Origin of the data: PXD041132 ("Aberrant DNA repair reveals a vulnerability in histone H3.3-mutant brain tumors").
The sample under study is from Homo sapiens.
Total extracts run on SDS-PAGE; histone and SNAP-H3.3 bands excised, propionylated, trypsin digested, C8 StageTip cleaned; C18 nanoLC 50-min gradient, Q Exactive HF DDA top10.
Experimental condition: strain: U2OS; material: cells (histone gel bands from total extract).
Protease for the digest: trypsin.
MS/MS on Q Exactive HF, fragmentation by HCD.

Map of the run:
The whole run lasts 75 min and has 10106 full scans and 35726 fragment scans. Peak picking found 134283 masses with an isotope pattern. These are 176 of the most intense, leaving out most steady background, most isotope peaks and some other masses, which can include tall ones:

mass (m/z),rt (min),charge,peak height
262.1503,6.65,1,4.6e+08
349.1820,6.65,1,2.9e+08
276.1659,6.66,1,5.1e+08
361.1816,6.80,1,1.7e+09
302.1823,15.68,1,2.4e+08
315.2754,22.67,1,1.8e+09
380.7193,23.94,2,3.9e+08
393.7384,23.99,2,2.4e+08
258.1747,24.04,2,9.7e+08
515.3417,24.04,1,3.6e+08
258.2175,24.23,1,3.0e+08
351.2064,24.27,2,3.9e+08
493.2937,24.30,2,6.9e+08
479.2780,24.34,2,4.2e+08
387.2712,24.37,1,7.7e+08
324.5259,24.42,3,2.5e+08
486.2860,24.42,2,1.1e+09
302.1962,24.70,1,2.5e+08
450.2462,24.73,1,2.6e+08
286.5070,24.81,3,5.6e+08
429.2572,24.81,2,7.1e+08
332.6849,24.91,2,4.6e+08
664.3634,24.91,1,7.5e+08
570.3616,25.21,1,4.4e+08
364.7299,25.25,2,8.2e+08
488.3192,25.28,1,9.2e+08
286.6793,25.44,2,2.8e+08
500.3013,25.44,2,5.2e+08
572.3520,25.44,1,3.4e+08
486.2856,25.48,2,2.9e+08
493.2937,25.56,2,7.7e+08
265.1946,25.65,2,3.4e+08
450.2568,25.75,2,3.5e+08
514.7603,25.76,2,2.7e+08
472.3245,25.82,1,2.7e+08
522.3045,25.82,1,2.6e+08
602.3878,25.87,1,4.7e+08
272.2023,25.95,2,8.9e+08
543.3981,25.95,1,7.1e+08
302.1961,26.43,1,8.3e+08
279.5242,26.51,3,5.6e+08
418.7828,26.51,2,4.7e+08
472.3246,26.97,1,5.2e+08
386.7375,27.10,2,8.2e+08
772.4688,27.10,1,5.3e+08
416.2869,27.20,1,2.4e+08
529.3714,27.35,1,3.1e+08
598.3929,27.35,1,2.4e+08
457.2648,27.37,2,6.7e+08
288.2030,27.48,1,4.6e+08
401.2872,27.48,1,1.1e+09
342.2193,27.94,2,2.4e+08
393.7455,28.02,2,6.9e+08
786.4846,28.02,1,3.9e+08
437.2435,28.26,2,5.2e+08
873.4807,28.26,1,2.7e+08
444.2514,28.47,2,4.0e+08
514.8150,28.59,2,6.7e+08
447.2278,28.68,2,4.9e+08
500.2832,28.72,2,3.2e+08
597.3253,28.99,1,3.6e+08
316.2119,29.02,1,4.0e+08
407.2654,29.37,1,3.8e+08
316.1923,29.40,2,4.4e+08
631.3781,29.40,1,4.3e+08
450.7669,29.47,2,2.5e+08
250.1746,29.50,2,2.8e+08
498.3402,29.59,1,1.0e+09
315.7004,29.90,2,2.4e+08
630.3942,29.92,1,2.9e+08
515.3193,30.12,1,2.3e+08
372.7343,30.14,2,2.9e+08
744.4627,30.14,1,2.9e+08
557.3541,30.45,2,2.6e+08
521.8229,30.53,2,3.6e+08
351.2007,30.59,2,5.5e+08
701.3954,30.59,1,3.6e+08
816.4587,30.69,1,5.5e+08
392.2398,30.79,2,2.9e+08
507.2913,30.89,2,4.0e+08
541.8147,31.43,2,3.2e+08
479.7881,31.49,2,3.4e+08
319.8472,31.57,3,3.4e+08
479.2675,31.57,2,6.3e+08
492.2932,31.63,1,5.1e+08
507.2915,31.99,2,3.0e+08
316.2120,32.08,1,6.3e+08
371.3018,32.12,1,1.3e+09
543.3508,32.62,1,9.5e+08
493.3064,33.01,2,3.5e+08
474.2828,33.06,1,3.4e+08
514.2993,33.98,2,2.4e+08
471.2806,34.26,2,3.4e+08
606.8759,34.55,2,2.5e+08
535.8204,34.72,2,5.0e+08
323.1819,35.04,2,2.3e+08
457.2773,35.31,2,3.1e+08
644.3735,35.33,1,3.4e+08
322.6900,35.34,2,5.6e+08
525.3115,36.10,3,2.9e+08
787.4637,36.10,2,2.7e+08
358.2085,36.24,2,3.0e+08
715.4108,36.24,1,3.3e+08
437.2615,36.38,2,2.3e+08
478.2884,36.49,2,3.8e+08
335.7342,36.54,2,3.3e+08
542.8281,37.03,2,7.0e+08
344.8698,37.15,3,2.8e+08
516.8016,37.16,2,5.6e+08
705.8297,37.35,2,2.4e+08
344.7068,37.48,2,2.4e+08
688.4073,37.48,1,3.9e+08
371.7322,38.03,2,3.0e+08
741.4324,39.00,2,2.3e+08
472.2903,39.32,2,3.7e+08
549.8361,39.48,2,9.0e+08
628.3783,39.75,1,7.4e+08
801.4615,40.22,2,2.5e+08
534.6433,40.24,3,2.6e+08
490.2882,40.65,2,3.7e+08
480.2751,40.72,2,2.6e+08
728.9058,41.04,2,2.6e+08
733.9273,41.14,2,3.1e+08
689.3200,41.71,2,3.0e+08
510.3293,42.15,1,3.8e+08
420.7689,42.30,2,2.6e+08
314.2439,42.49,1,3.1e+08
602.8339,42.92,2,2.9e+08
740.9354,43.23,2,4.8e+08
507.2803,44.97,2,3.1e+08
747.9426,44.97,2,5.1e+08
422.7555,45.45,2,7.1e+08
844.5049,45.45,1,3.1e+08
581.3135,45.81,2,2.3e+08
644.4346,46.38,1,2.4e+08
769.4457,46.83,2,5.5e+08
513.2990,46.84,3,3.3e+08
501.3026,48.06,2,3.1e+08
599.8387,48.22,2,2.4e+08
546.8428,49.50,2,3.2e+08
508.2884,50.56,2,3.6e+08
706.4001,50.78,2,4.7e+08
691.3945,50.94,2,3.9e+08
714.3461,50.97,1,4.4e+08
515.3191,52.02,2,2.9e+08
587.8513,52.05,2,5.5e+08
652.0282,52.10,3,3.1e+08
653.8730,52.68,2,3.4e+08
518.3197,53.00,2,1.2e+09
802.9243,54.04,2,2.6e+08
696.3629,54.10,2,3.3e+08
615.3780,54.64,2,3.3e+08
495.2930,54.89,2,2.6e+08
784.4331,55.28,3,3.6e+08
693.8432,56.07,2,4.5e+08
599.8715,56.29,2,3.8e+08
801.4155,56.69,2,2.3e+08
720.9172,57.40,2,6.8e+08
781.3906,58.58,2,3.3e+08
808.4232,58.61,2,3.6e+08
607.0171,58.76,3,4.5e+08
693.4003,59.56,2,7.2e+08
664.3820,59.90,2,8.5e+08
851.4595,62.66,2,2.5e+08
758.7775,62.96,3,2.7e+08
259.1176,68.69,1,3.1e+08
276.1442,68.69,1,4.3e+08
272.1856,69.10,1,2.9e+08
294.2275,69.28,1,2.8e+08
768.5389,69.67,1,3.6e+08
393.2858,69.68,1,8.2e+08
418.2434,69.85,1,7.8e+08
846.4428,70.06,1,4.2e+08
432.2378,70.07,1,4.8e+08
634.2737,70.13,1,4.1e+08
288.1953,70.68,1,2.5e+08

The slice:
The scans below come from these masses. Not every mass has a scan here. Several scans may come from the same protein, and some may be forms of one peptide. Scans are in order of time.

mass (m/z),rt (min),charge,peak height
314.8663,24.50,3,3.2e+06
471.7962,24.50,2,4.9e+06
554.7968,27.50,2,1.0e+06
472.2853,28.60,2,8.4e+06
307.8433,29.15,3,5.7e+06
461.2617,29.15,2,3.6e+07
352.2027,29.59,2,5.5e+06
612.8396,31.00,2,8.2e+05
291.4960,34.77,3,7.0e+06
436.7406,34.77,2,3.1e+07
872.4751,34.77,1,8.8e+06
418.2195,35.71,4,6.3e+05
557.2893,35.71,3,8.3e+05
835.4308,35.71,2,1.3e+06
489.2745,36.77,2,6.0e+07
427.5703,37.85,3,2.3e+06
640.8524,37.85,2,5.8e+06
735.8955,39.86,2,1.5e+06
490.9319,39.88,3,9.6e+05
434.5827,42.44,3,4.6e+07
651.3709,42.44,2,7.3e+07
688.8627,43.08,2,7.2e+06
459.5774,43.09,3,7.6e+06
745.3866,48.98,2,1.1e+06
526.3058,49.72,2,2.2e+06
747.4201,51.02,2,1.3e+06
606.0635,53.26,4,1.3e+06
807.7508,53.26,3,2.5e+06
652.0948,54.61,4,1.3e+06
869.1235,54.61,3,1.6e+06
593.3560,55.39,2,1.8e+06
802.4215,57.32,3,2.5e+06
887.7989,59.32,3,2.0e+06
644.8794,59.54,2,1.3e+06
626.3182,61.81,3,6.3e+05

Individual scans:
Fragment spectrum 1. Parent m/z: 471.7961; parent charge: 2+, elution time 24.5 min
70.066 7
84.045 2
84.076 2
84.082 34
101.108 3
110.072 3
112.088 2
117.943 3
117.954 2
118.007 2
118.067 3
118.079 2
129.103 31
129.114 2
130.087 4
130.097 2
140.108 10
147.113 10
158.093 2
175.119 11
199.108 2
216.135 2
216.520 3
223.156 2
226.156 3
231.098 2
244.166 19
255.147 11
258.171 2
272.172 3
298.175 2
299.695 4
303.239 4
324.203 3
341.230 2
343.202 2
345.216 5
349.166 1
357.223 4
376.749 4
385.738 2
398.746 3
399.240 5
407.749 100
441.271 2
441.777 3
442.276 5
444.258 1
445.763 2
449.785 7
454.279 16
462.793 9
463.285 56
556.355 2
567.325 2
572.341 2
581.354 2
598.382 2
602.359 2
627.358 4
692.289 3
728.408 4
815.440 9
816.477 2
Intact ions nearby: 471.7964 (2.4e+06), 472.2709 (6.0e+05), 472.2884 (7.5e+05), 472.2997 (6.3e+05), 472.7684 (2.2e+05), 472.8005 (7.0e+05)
Candidates, best first: unassigned

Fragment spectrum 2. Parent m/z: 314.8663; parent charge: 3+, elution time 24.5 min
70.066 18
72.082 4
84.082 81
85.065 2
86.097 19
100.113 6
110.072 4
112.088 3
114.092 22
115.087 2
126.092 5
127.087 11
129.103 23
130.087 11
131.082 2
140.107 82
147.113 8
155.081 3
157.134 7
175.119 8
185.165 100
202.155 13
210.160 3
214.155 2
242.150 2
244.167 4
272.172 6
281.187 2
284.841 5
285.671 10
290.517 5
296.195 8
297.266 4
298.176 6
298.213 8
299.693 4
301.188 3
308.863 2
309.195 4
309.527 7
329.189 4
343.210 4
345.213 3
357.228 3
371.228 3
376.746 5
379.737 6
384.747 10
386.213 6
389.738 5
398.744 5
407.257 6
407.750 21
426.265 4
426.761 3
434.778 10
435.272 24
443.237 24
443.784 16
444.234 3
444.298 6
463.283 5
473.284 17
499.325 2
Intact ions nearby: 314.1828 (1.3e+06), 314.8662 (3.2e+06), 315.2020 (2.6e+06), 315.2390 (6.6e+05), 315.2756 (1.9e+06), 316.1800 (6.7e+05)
Candidates, best first:
* K[Propionyl]RTRPTK - 0.25
* none of these - 0.75
Labelled peaks:
147.113: y1
345.213: y3
379.737: y6++
299.693: b4++
398.744: b6++
129.103: y1-H2O
130.087: y1-NH3
389.738: b6-H2O++
157.134: a1
308.863: precursor-H2O+++
309.195: precursor-NH3+++
70.066: immonium P
84.082: immonium K-NH3
112.088: immonium R-NH3

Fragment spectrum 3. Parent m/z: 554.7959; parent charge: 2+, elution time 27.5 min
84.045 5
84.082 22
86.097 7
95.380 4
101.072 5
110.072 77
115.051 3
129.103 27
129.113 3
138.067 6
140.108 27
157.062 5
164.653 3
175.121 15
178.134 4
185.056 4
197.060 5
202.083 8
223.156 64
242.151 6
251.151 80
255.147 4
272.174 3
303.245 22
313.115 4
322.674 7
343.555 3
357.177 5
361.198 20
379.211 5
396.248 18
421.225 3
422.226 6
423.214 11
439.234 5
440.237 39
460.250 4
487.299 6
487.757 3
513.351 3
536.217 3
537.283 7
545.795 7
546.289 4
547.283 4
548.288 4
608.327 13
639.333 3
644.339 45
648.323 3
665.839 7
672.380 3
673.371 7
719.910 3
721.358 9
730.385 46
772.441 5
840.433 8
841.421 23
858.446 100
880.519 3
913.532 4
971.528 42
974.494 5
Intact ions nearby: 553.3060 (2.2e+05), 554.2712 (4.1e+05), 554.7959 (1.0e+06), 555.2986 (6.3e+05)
Candidates, best first:
* HLQGGEK[Propionyl]QR - 0.90
Labelled peaks:
175.121: y1
487.299: y3
673.371: y5
730.385: y6
858.446: y7
971.528: y8
251.151: b2
379.211: b3
357.177: y6-NH3++
840.433: y7-H2O
841.421: y7-NH3
361.198: b3-H2O
223.156: a2
545.795: precursor-H2O++
546.289: precursor-NH3++
115.051: internal GG
242.151: internal LQ
84.045: immonium E-H2O
86.097: immonium L/I
101.072: immonium Q
110.072: immonium H
129.113: immonium R

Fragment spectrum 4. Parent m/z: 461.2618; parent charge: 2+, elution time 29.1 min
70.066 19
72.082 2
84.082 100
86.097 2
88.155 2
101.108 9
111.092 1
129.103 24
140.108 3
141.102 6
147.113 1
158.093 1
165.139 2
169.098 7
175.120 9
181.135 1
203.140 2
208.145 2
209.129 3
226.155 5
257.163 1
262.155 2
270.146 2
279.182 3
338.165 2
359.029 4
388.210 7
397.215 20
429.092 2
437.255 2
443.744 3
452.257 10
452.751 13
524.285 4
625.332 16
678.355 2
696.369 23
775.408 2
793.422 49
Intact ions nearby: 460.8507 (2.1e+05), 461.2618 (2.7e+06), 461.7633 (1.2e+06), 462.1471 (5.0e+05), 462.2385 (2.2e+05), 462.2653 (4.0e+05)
Candidates, best first:
* KPATSYVR - 0.99
Labelled peaks:
175.120: y1
437.255: y3
524.285: y4
625.332: y5
696.369: y6
793.422: y7
397.215: y7++
226.155: b2
158.093: y1-NH3
257.163: y2-NH3
678.355: y6-H2O
775.408: y7-H2O
388.210: y7-H2O++
208.145: b2-H2O
209.129: b2-NH3
279.182: b3-H2O
101.108: a1
452.257: precursor-H2O++
452.751: precursor-NH3++
141.102: internal PA-CO
169.098: internal PA
270.146: internal PAT
70.066: immonium P
72.082: immonium V
84.082: immonium K-NH3

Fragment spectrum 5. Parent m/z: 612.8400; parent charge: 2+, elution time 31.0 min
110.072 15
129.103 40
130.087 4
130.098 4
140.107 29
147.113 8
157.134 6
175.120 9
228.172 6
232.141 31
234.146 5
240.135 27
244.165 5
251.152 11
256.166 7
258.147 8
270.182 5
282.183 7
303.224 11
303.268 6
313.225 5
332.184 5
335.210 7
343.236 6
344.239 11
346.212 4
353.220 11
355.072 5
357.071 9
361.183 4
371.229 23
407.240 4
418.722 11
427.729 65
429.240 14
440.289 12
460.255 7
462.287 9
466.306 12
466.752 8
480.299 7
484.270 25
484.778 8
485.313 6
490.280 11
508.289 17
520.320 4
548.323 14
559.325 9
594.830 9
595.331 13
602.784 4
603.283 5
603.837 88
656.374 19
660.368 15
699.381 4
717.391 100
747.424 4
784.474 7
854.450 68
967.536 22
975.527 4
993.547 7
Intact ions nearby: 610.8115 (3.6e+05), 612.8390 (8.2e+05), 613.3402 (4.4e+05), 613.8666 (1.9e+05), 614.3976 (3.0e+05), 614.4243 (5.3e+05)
Candidates, best first:
* EKLHGTVVEGR - 0.99
Labelled peaks:
175.120: y1
232.141: y2
361.183: y3
460.255: y4
559.325: y5
660.368: y6
717.391: y7
854.450: y8
427.729: y8++
967.536: y9
484.270: y9++
548.323: y10++
258.147: b2
371.229: b3
508.289: b4
993.547: b9
699.381: y7-H2O
418.722: y8-H2O++
240.135: b2-H2O
353.220: b3-H2O
490.280: b4-H2O
747.424: b7-H2O
975.527: b9-H2O
343.236: a3
603.837: precursor-H2O++
251.152: internal LH
110.072: immonium H

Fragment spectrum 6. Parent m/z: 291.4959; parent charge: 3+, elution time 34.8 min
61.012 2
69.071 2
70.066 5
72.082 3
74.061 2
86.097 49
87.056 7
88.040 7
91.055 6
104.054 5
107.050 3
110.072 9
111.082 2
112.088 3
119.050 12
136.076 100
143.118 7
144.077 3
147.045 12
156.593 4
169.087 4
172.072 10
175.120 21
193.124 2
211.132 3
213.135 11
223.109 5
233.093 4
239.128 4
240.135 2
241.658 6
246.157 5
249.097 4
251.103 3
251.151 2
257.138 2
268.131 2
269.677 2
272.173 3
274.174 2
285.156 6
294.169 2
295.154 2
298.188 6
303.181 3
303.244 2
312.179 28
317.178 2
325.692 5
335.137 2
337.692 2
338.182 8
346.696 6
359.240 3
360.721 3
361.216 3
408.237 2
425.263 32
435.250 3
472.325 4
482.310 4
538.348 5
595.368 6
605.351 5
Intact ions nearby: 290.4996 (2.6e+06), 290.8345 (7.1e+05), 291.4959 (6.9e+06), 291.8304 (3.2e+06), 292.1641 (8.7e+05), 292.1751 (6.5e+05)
Candidates, best first:
* YNGLIHR - 0.99
Labelled peaks:
175.120: y1
312.179: y2
156.593: y2++
425.263: y3
213.135: y3++
538.348: y4
269.677: y4++
595.368: y5
298.188: y5++
335.137: b3
294.169: y2-H2O
295.154: y2-NH3
408.237: y3-NH3
346.696: y6-NH3++
144.077: internal NG-CO
172.072: internal NG
251.151: internal IH
285.156: internal NGL
86.097: immonium L/I
87.056: immonium N
110.072: immonium H
112.088: immonium R-NH3
136.076: immonium Y

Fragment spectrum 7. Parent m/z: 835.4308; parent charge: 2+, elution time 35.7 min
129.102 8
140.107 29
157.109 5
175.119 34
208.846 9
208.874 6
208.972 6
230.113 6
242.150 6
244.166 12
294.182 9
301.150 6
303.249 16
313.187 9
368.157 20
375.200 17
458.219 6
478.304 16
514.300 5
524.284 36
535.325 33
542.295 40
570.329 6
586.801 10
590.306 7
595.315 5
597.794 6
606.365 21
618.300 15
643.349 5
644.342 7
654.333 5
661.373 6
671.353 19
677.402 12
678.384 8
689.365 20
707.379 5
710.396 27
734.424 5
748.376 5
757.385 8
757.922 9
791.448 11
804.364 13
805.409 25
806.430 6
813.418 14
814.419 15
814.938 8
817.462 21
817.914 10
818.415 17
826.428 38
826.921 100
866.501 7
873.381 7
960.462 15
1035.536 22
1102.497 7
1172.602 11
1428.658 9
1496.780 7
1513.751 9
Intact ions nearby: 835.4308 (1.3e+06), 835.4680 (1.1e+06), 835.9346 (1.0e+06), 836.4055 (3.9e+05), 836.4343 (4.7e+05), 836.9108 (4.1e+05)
Candidates, best first:
* [Gln->pyro-Glu]-QQQLHGERPHLTSR - 0.99
Labelled peaks:
175.119: y1
710.396: y6
866.501: y7
595.315: y10++
368.157: b3
618.300: b5
804.364: b7
960.462: b8
597.794: b10++
654.333: b11++
748.376: b13++
157.109: y1-H2O
1035.536: y9-NH3
1172.602: y10-NH3
586.801: y10-NH3++
643.349: y11-NH3++
707.379: y12-NH3++
590.306: a5
826.428: precursor-H2O++
826.921: precursor-NH3++

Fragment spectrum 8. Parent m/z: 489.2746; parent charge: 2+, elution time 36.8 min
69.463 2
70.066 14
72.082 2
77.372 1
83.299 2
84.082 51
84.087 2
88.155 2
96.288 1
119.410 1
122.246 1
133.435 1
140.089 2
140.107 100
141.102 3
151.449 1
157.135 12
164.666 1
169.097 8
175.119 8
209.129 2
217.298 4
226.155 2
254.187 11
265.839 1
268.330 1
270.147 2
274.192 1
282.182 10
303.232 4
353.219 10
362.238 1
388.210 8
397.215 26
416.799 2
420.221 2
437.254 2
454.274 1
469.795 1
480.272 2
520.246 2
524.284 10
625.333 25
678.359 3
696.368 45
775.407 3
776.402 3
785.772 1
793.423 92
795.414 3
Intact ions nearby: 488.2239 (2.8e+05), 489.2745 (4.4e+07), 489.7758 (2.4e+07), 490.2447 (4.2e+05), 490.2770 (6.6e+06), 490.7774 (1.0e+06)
Against scan 4, the neutral mass is about 56.03 Da heavier. The peaks in common include scan 4's y1, y3, y4, y5, y6, y7 and y7++. Shifted by that mass: scan 4's b2 to 282.182.
Candidates, best first:
* K[Propionyl]PATSYVR - 0.80
* [Propionyl]-KPATSYVR - 0.10
Localization is not certain.
Labelled peaks under the best match:
175.119: y1
274.192: y2
437.254: y3
524.284: y4
625.333: y5
696.368: y6
793.423: y7
397.215: y7++
282.182: b2
353.219: b3
420.221: y3-NH3
678.359: y6-H2O
775.407: y7-H2O
776.402: y7-NH3
388.210: y7-H2O++
157.135: a1
254.187: a2
480.272: precursor-H2O++
141.102: internal PA-CO
169.097: internal PA
270.147: internal PAT
520.246: internal PATSY
70.066: immonium P
72.082: immonium V

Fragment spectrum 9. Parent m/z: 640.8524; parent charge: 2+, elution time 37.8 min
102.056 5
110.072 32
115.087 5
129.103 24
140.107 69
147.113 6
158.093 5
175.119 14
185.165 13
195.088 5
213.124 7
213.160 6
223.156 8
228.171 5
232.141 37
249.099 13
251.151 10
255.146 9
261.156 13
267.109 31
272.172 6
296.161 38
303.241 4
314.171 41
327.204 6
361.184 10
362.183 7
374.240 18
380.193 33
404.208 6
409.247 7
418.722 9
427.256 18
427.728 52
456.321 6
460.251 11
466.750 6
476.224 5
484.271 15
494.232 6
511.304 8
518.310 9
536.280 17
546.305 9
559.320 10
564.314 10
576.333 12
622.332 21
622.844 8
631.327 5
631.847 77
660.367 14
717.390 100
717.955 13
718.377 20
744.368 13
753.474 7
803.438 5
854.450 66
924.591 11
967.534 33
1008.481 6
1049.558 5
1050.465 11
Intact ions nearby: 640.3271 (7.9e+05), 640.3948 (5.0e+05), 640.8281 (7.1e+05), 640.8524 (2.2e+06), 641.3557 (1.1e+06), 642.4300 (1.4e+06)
Relative to scan 5, the neutral mass is about 56.02 Da heavier. The peaks in common include scan 5's y4, y5, y6, y7, y8, y8++, y9 and y9++. Shifted by that mass, divided by the ion's charge: that scan's b2 to 314.171, b3 to 427.256, b4 to 564.314, b9 to 1049.558, y10++ to 576.333.
Candidates, best first:
* EK[Propionyl]LHGTVVEGR - 0.90
Labelled peaks:
175.119: y1
232.141: y2
361.184: y3
460.251: y4
559.320: y5
660.367: y6
717.390: y7
854.450: y8
427.728: y8++
967.534: y9
484.271: y9++
576.333: y10++
314.171: b2
427.256: b3
564.314: b4
1049.558: b9
158.093: y1-NH3
418.722: y8-H2O++
296.161: b2-H2O
409.247: b3-H2O
546.305: b4-H2O
803.438: b7-H2O
102.056: a1
631.847: precursor-H2O++
195.088: internal HG
223.156: internal LH-CO
251.151: internal LH
110.072: immonium H

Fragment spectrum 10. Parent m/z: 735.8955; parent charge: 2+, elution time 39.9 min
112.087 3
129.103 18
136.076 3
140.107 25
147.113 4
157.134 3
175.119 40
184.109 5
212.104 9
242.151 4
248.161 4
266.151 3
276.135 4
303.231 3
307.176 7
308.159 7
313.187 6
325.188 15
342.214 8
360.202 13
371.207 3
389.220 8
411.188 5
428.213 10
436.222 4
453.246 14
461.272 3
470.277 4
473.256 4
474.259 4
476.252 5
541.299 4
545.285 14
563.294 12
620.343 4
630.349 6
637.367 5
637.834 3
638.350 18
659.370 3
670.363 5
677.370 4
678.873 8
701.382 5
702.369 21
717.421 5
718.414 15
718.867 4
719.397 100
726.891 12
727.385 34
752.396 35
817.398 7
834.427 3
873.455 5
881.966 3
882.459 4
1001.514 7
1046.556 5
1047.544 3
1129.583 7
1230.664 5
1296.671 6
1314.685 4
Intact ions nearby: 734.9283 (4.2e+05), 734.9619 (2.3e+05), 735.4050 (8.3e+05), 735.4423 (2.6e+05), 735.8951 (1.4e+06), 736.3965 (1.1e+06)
Candidates, best first:
* NPLQK[Propionyl]DPQYRR - 0.90
Labelled peaks:
175.119: y1
719.397: y5
360.202: y5++
834.427: y6
630.349: y9++
678.873: y10++
212.104: b2
325.188: b3
453.246: b4
637.367: b5
752.396: b6
1296.671: b10
702.369: y5-NH3
817.398: y6-NH3
1001.514: y7-NH3
1129.583: y8-NH3
670.363: y10-NH3++
307.176: b3-H2O
308.159: b3-NH3
436.222: b4-NH3
620.343: b5-NH3
184.109: a2
726.891: precursor-H2O++
727.385: precursor-NH3++
242.151: internal LQ
313.187: internal QK[Propionyl]
428.213: internal QK[Propionyl]D
541.299: internal LQK[Propionyl]D
545.285: internal PQYR
638.350: internal PLQK[Propionyl]D
112.087: immonium R-NH3
136.076: immonium Y

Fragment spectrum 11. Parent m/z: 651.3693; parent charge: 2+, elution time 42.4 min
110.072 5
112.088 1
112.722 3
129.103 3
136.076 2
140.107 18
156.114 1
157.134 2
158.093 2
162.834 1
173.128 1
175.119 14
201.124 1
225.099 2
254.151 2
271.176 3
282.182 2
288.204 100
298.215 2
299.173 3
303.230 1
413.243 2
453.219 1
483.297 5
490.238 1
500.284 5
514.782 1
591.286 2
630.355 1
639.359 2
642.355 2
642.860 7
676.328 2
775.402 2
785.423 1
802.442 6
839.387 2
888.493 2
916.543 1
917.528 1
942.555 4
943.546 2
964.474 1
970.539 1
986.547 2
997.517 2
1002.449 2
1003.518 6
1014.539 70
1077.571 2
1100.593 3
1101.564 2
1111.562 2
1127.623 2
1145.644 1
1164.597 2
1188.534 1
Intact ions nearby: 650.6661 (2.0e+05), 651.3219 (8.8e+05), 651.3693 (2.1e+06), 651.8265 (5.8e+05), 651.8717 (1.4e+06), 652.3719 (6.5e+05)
Candidates, best first:
* K[Propionyl]NK[Propionyl]YRPDLR - 0.85
* none of these - 0.15
Labelled peaks:
175.119: y1
288.204: y2
500.284: y4
299.173: b2
483.297: b3
1014.539: b7
1127.623: b8
158.093: y1-NH3
639.359: y5-NH3
986.547: y7-NH3
1100.593: y8-NH3
997.517: b7-NH3
157.134: a1
271.176: a2
642.860: precursor-NH3++
112.088: immonium R-NH3
136.076: immonium Y

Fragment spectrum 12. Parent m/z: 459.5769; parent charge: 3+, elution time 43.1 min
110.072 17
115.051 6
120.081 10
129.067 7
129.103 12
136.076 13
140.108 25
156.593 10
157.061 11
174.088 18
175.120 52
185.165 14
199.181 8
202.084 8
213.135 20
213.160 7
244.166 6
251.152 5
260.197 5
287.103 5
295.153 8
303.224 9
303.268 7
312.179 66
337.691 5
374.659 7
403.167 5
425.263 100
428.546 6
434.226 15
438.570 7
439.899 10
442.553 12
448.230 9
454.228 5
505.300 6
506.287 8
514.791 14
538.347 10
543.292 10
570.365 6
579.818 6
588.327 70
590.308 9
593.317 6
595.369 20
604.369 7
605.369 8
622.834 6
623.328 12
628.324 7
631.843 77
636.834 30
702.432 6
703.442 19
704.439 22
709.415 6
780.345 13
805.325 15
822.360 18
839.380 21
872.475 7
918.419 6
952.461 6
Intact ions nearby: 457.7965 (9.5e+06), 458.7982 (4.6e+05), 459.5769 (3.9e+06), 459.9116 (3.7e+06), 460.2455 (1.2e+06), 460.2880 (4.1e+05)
Relative to scan 6, this peptide measures about 504.24 Da heavier. Recurring here: scan 6's y1, y2, y2++, y3, y3++, y4 and y5. Moved by the same mass: that scan's b3 to 839.380 (b7 here).
Candidates, best first:
* NSFRYNGLIHR - 0.99
Labelled peaks:
175.120: y1
312.179: y2
156.593: y2++
425.263: y3
213.135: y3++
538.347: y4
595.369: y5
709.415: y6
872.475: y7
514.791: y8++
588.327: y9++
631.843: y10++
202.084: b2
839.380: b7
952.461: b8
295.153: y2-NH3
579.818: y9-NH3++
622.834: y10-H2O++
623.328: y10-NH3++
822.360: b7-NH3
174.088: a2
251.152: internal IH
110.072: immonium H
120.081: immonium F
136.076: immonium Y

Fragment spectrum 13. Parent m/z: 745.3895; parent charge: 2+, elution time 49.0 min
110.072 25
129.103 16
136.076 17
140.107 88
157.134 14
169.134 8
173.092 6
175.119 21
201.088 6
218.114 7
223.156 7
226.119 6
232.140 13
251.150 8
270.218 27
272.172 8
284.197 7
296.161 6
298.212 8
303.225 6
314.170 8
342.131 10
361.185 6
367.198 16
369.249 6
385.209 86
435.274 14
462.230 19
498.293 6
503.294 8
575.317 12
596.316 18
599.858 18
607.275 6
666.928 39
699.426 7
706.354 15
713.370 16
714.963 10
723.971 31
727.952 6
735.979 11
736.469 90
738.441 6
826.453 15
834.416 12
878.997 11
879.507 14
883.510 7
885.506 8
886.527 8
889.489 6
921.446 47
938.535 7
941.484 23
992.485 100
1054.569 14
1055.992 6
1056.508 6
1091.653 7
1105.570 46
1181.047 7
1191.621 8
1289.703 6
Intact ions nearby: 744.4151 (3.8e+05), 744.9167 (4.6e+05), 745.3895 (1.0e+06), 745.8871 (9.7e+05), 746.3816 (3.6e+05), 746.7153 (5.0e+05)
Candidates, best first:
* AEK[Propionyl]IASQMITEGR - 0.90
Labelled peaks:
175.119: y1
232.140: y2
361.185: y3
462.230: y4
575.317: y5
706.354: y6
834.416: y7
921.446: y8
992.485: y9
1105.570: y10
1289.703: y11
201.088: b2
385.209: b3
498.293: b4
367.198: b3-H2O
173.092: a2
369.249: internal K[Propionyl]IA

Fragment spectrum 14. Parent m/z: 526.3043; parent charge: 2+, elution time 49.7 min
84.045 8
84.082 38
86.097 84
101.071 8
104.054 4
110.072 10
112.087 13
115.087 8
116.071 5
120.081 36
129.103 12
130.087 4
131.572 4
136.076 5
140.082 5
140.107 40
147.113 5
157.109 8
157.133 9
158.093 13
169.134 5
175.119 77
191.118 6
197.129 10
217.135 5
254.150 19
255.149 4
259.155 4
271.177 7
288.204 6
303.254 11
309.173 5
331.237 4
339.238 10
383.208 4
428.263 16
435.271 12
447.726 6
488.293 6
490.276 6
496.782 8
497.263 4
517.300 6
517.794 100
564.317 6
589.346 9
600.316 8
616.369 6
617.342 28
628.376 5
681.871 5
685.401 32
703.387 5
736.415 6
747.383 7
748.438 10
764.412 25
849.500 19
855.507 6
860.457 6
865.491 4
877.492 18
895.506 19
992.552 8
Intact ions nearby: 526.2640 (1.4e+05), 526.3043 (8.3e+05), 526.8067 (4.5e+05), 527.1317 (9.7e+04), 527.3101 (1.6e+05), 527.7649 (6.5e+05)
Candidates, best first:
* RFK[Propionyl]EFLR - 0.90
Labelled peaks:
175.119: y1
288.204: y2
435.271: y3
564.317: y4
748.438: y5
895.506: y6
488.293: b3
617.342: b4
309.173: b4++
764.412: b5
877.492: b6
157.109: y1-H2O
158.093: y1-NH3
271.177: y2-NH3
600.316: b4-NH3
747.383: b5-NH3
860.457: b6-NH3
589.346: a4
736.415: a5
849.500: a6
517.300: precursor-H2O++
517.794: precursor-NH3++
84.045: immonium E-H2O
86.097: immonium L/I
112.087: immonium R-NH3
120.081: immonium F

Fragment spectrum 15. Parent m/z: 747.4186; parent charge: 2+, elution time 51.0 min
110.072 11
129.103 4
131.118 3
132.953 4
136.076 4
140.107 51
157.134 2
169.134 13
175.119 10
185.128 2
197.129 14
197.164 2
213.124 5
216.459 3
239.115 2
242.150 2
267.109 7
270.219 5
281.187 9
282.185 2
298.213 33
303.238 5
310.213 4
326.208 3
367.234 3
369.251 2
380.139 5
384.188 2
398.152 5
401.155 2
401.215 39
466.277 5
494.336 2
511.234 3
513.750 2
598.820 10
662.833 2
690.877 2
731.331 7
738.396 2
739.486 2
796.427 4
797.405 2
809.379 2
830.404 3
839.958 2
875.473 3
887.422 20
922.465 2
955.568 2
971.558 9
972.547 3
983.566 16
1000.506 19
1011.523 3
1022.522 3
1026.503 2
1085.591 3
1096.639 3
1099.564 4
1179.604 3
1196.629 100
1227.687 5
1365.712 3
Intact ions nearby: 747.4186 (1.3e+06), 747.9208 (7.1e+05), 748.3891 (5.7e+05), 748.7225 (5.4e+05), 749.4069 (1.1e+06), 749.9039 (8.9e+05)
Candidates, best first:
* LK[Propionyl]PVIGVNTDPER - 0.90
Labelled peaks:
175.119: y1
401.215: y3
731.331: y6
830.404: y7
887.422: y8
1000.506: y9
1099.564: y10
1196.629: y11
598.820: y11++
690.877: y12++
298.213: b2
494.336: b4
384.188: y3-NH3
1179.604: y11-NH3
281.187: b2-NH3
270.219: a2
169.134: internal PV-CO
197.129: internal PV
310.213: internal PVI
367.234: internal PVIG
369.251: internal VIGV

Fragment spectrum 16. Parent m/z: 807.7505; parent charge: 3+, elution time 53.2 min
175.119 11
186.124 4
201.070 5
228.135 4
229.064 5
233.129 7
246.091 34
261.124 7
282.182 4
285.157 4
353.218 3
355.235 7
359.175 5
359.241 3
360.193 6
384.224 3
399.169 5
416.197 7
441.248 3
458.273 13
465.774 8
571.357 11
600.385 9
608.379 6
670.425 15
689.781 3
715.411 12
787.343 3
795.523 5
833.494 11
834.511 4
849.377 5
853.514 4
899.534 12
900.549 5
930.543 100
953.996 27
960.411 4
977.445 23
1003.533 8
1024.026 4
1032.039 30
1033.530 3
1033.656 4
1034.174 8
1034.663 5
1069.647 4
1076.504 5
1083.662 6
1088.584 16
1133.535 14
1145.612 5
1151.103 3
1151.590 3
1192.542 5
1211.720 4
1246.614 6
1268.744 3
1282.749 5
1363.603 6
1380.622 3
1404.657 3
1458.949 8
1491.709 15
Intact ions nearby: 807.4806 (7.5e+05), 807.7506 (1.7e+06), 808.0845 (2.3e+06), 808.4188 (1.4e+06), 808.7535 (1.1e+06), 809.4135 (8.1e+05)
Candidates, best first:
* MNLGVGAYRDDNGKPYVLPSVR - 0.99
Labelled peaks:
175.119: y1
458.273: y4
571.357: y5
670.425: y6
833.494: y7
930.543: y8
465.774: y8++
953.996: y17++
1003.533: y18++
1032.039: y19++
1088.584: y20++
1145.612: y21++
246.091: b2
359.175: b3
416.197: b4
1192.542: b11
1363.603: b13
1491.709: b14
441.248: y4-NH3
229.064: b2-NH3
399.169: b4-NH3
186.124: internal GK
228.135: internal NL
233.129: internal PY-CO
261.124: internal PY
285.157: internal NLG
360.193: internal PYV
384.224: internal NLGV

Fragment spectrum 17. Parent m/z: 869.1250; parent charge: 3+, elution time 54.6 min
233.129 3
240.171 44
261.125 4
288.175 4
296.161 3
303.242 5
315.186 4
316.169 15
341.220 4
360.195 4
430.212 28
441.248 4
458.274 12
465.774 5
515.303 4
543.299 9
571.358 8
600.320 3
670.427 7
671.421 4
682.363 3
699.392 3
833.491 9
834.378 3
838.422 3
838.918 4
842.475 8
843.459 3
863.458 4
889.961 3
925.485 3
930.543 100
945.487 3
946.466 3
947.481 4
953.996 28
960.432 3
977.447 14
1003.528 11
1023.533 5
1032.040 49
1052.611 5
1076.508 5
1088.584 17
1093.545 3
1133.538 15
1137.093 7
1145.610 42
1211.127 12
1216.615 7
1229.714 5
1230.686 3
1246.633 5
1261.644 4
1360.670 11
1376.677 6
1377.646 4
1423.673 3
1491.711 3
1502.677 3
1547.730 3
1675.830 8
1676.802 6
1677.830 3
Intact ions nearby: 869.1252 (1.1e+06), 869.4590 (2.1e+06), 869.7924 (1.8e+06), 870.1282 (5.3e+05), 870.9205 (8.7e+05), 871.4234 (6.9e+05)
Relative to scan 16, the neutral mass is about 184.12 Da heavier. The peaks in common include scan 16's y7, y8, y8++, y17++, y18++, y19++, y20++ and y21++. Shifted by that mass: that scan's b2 to 430.212 (b3 here), b3 to 543.299 (b4 here), b4 to 600.320 (b5 here), b11 to 1376.677 (b12 here), b13 to 1547.730 (b14 here).
Candidates, best first:
* K[Propionyl]MNLGVGAYRDDNGKPYVLPSVR - 0.90
Labelled peaks:
458.274: y4
571.358: y5
670.427: y6
833.491: y7
930.543: y8
465.774: y8++
1229.714: y11
889.961: y15++
925.485: y16++
953.996: y17++
1003.528: y18++
1032.040: y19++
1088.584: y20++
1145.610: y21++
1211.127: y22++
316.169: b2
430.212: b3
543.299: b4
600.320: b5
699.392: b6
1261.644: b11
1376.677: b12
1547.730: b14
1675.830: b15
838.422: b15++
441.248: y4-NH3
945.487: y17-NH3++
1023.533: y19-NH3++
1137.093: y21-NH3++
682.363: b6-NH3
288.175: a2
515.303: a4
863.458: precursor-NH3+++
233.129: internal PY-CO
261.125: internal PY
360.195: internal PYV
838.918: b15++ M+1

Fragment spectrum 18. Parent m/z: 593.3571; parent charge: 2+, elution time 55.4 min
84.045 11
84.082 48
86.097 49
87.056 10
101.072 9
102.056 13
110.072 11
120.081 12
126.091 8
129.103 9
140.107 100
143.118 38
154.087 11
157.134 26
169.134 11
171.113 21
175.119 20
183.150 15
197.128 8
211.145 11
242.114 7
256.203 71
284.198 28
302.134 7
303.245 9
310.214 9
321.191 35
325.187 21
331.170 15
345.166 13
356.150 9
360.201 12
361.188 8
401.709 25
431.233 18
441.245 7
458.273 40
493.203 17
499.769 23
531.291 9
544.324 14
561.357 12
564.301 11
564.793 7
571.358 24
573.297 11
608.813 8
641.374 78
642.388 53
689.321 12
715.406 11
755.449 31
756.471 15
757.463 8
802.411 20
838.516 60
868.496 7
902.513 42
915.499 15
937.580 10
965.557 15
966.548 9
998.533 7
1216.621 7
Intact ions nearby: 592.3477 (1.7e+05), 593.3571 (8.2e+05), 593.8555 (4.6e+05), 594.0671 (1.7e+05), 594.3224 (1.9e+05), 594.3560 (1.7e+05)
Candidates, best first:
* K[Propionyl]VM[Oxidation]LALPSVR - 0.90
Labelled peaks:
175.119: y1
458.273: y4
571.358: y5
902.513: y8
284.198: b2
431.233: b3
441.245: y4-NH3
838.516: y8-CH4SO
937.580: y9-CH4SO
157.134: a1
256.203: a2
561.357: precursor-CH4SO++
86.097: immonium L/I

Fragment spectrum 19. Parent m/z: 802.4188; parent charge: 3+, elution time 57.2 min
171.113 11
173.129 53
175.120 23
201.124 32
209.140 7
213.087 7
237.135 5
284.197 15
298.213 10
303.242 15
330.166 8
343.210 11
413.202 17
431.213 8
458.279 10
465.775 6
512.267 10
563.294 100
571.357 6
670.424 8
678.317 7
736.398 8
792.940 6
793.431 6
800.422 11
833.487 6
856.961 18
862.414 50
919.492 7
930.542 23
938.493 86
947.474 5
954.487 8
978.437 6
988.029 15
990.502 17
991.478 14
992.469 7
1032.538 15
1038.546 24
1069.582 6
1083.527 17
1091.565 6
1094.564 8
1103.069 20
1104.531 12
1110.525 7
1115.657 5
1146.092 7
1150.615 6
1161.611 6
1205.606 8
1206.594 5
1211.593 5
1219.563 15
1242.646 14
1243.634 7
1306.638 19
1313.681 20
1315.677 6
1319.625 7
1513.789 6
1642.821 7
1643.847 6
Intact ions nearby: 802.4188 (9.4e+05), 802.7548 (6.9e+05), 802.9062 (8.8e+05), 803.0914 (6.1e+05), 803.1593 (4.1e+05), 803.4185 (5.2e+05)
Candidates, best first:
* SLETVYLERNPLQK[Propionyl]DPQYR - 0.85
* none of these - 0.15
Labelled peaks:
175.120: y1
563.294: y4
678.317: y5
990.502: y7
800.422: y12++
856.961: y13++
938.493: y14++
988.029: y15++
1038.546: y16++
1103.069: y17++
201.124: b2
330.166: b3
431.213: b4
1091.565: b9
1205.606: b10
1094.564: y17-NH3++
1150.615: y18-H2O++
413.202: b4-H2O
512.267: b5-H2O
173.129: a2
213.087: internal DP

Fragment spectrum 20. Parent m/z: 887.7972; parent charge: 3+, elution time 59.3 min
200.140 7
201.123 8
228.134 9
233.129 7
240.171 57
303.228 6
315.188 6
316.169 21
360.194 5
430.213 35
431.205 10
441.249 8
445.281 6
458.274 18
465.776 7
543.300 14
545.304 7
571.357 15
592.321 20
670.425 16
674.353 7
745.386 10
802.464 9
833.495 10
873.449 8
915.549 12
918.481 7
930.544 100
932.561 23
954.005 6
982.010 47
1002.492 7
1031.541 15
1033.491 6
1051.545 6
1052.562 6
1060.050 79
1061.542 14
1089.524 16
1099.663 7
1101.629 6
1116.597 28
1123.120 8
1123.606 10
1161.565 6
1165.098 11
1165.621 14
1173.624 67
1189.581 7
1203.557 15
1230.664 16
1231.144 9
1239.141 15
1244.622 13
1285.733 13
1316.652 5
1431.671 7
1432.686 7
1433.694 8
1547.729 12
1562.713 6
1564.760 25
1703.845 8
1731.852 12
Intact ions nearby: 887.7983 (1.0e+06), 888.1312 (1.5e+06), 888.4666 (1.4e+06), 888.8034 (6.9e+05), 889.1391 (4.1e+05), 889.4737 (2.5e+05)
Relative to scan 17, the neutral mass is about 56.02 Da heavier. Recurring here: scan 17's b4, b14, y4, y5, y6, y7, y8 and y8++. Moved by the same mass, divided by the ion's charge: scan 17's b15 to 1731.852, y11 to 1285.733, y17++ to 982.010, y18++ to 1031.541, y19++ to 1060.050.
Candidates, best first:
* K[Propionyl]MNLGVGAYRDDNGK[Propionyl]PYVLPSVR - 0.90
Labelled peaks:
458.274: y4
571.357: y5
670.425: y6
833.495: y7
930.544: y8
465.776: y8++
1285.733: y11
982.010: y17++
1031.541: y18++
1060.050: y19++
1116.597: y20++
1173.624: y21++
1239.141: y22++
316.169: b2
430.213: b3
543.300: b4
1547.729: b14
1731.852: b15
441.249: y4-NH3
1051.545: y19-NH3++
1165.098: y21-NH3++
1244.622: b11-NH3
200.140: internal NL-CO
228.134: internal NL
360.194: internal PYV

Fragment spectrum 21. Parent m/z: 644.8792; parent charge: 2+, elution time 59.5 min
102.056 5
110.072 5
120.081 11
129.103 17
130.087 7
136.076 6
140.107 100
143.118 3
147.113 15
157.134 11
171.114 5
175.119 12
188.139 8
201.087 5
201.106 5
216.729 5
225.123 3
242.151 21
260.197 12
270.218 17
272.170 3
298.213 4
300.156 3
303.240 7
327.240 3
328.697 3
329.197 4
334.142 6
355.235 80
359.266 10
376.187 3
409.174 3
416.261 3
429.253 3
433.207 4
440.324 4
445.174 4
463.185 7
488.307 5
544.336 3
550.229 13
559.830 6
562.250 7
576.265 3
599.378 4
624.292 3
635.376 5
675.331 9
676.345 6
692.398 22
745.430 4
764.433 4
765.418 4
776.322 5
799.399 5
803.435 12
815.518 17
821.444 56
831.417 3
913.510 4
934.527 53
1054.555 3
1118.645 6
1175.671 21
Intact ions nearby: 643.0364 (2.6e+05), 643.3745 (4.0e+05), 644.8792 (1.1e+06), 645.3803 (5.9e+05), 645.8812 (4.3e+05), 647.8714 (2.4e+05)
Candidates, best first:
* IGK[Propionyl]IEGFEVLK - 0.90
Labelled peaks:
147.113: y1
260.197: y2
359.266: y3
488.307: y4
635.376: y5
692.398: y6
821.444: y7
934.527: y8
1118.645: y9
559.830: y9++
1175.671: y10
171.114: b2
355.235: b3
129.103: y1-H2O
130.087: y1-NH3
803.435: y7-H2O
143.118: a2
327.240: a3
242.151: internal GK[Propionyl]
270.218: internal K[Propionyl]I-CO
298.213: internal K[Propionyl]I
300.156: internal IEG
334.142: internal EGF
376.187: internal FEV
433.207: internal GFEV
463.185: internal EGFE
102.056: immonium E
120.081: immonium F

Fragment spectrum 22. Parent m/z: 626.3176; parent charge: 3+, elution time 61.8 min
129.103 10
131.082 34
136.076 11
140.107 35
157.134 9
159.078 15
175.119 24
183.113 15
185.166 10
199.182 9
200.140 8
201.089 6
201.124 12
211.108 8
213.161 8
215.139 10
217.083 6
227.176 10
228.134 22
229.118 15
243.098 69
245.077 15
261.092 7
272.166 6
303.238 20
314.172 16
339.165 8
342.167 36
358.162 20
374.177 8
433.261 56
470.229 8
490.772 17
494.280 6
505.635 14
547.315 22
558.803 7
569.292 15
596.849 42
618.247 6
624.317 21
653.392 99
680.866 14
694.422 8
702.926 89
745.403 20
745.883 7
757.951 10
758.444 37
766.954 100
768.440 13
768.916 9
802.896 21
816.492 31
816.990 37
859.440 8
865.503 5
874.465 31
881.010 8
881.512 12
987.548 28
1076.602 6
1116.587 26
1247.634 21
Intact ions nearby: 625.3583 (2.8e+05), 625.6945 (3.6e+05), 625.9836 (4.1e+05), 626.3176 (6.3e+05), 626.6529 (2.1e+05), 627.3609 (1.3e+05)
Candidates, best first:
* SALDEIMEIEEEK[Propionyl]KR selected as M+1 - 0.45
* SALDEIMEIEEEKK[Propionyl]R selected as M+1 - 0.25
* none of these - 0.30
Localization is not certain.
Labelled peaks under the best match:
175.119: y1
874.465: y6
987.548: y7
494.280: y7++
1116.587: y8
558.803: y8++
1247.634: y9
624.317: y9++
680.866: y10++
802.896: y12++
859.440: y13++
159.078: b2
131.082: a2

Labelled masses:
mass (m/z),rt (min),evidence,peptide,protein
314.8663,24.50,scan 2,K[Propionyl]RTRPTK (only a guess),"RPL28, if the peptide is right"
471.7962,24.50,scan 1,unassigned,-
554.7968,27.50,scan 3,HLQGGEK[Propionyl]QR,CCAR2
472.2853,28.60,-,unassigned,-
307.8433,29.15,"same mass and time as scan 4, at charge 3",KPATSYVR,RPL28
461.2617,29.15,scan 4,KPATSYVR,RPL28
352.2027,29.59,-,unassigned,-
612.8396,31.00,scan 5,EKLHGTVVEGR,RBFOX2 (or a close relative)
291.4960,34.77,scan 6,YNGLIHR,RPL28
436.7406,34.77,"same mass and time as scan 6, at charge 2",YNGLIHR,RPL28
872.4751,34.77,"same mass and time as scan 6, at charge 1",YNGLIHR,RPL28
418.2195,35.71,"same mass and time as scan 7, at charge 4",[Gln->pyro-Glu]-QQQLHGERPHLTSR,CCDC137
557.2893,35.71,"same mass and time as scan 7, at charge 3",[Gln->pyro-Glu]-QQQLHGERPHLTSR,CCDC137
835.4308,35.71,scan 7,[Gln->pyro-Glu]-QQQLHGERPHLTSR,CCDC137
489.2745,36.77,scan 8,K[Propionyl]PATSYVR (site uncertain),RPL28
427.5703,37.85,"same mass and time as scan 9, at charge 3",EK[Propionyl]LHGTVVEGR,RBFOX2 (or a close relative)
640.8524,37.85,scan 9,EK[Propionyl]LHGTVVEGR,RBFOX2 (or a close relative)
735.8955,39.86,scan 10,NPLQK[Propionyl]DPQYRR,PPP1R7
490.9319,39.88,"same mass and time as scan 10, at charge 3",NPLQK[Propionyl]DPQYRR,PPP1R7
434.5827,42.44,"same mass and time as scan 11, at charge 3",K[Propionyl]NK[Propionyl]YRPDLR,RPL28
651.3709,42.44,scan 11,K[Propionyl]NK[Propionyl]YRPDLR,RPL28
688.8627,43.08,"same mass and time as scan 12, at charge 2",NSFRYNGLIHR,RPL28
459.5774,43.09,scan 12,NSFRYNGLIHR,RPL28
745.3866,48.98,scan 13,AEK[Propionyl]IASQMITEGR,COPS4
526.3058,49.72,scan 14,RFK[Propionyl]EFLR,MCM5
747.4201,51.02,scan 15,LK[Propionyl]PVIGVNTDPER,NADK2
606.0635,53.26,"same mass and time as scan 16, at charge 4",MNLGVGAYRDDNGKPYVLPSVR,GOT2
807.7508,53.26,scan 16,MNLGVGAYRDDNGKPYVLPSVR,GOT2
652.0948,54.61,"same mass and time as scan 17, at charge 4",K[Propionyl]MNLGVGAYRDDNGKPYVLPSVR,GOT2
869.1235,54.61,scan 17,K[Propionyl]MNLGVGAYRDDNGKPYVLPSVR,GOT2
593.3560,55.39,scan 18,K[Propionyl]VM[Oxidation]LALPSVR,PPP1R7
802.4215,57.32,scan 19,SLETVYLERNPLQK[Propionyl]DPQYR,PPP1R7
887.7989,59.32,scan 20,K[Propionyl]MNLGVGAYRDDNGK[Propionyl]PYVLPSVR,GOT2
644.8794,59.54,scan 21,IGK[Propionyl]IEGFEVLK,PPP1R7
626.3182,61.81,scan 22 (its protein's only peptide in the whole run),SALDEIMEIEEEK[Propionyl]KR selected as M+1 (only a guess),"KIN, if the peptide is right (rests on one peptide)"

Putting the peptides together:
- Scans 4, 6, 8, 11 and 12: 4 peptides of Large ribosomal subunit protein eL28 (RPL28, P46779). These scans cover residues 36-46, 72-79 and 99-107 of its 137 residues. Scan 2 may belong here too.
- Scans 10, 18, 19 and 21: 4 peptides of Protein phosphatase 1 regulatory subunit 7 (PPP1R7, Q15435). These scans cover residues 88-98 and 322-351 of its 360 residues.
- Scans 16, 17 and 20: 2 peptides of Aspartate aminotransferase, mitochondrial (GOT2, P00505). These scans cover residues 59-81 of its 430 residues.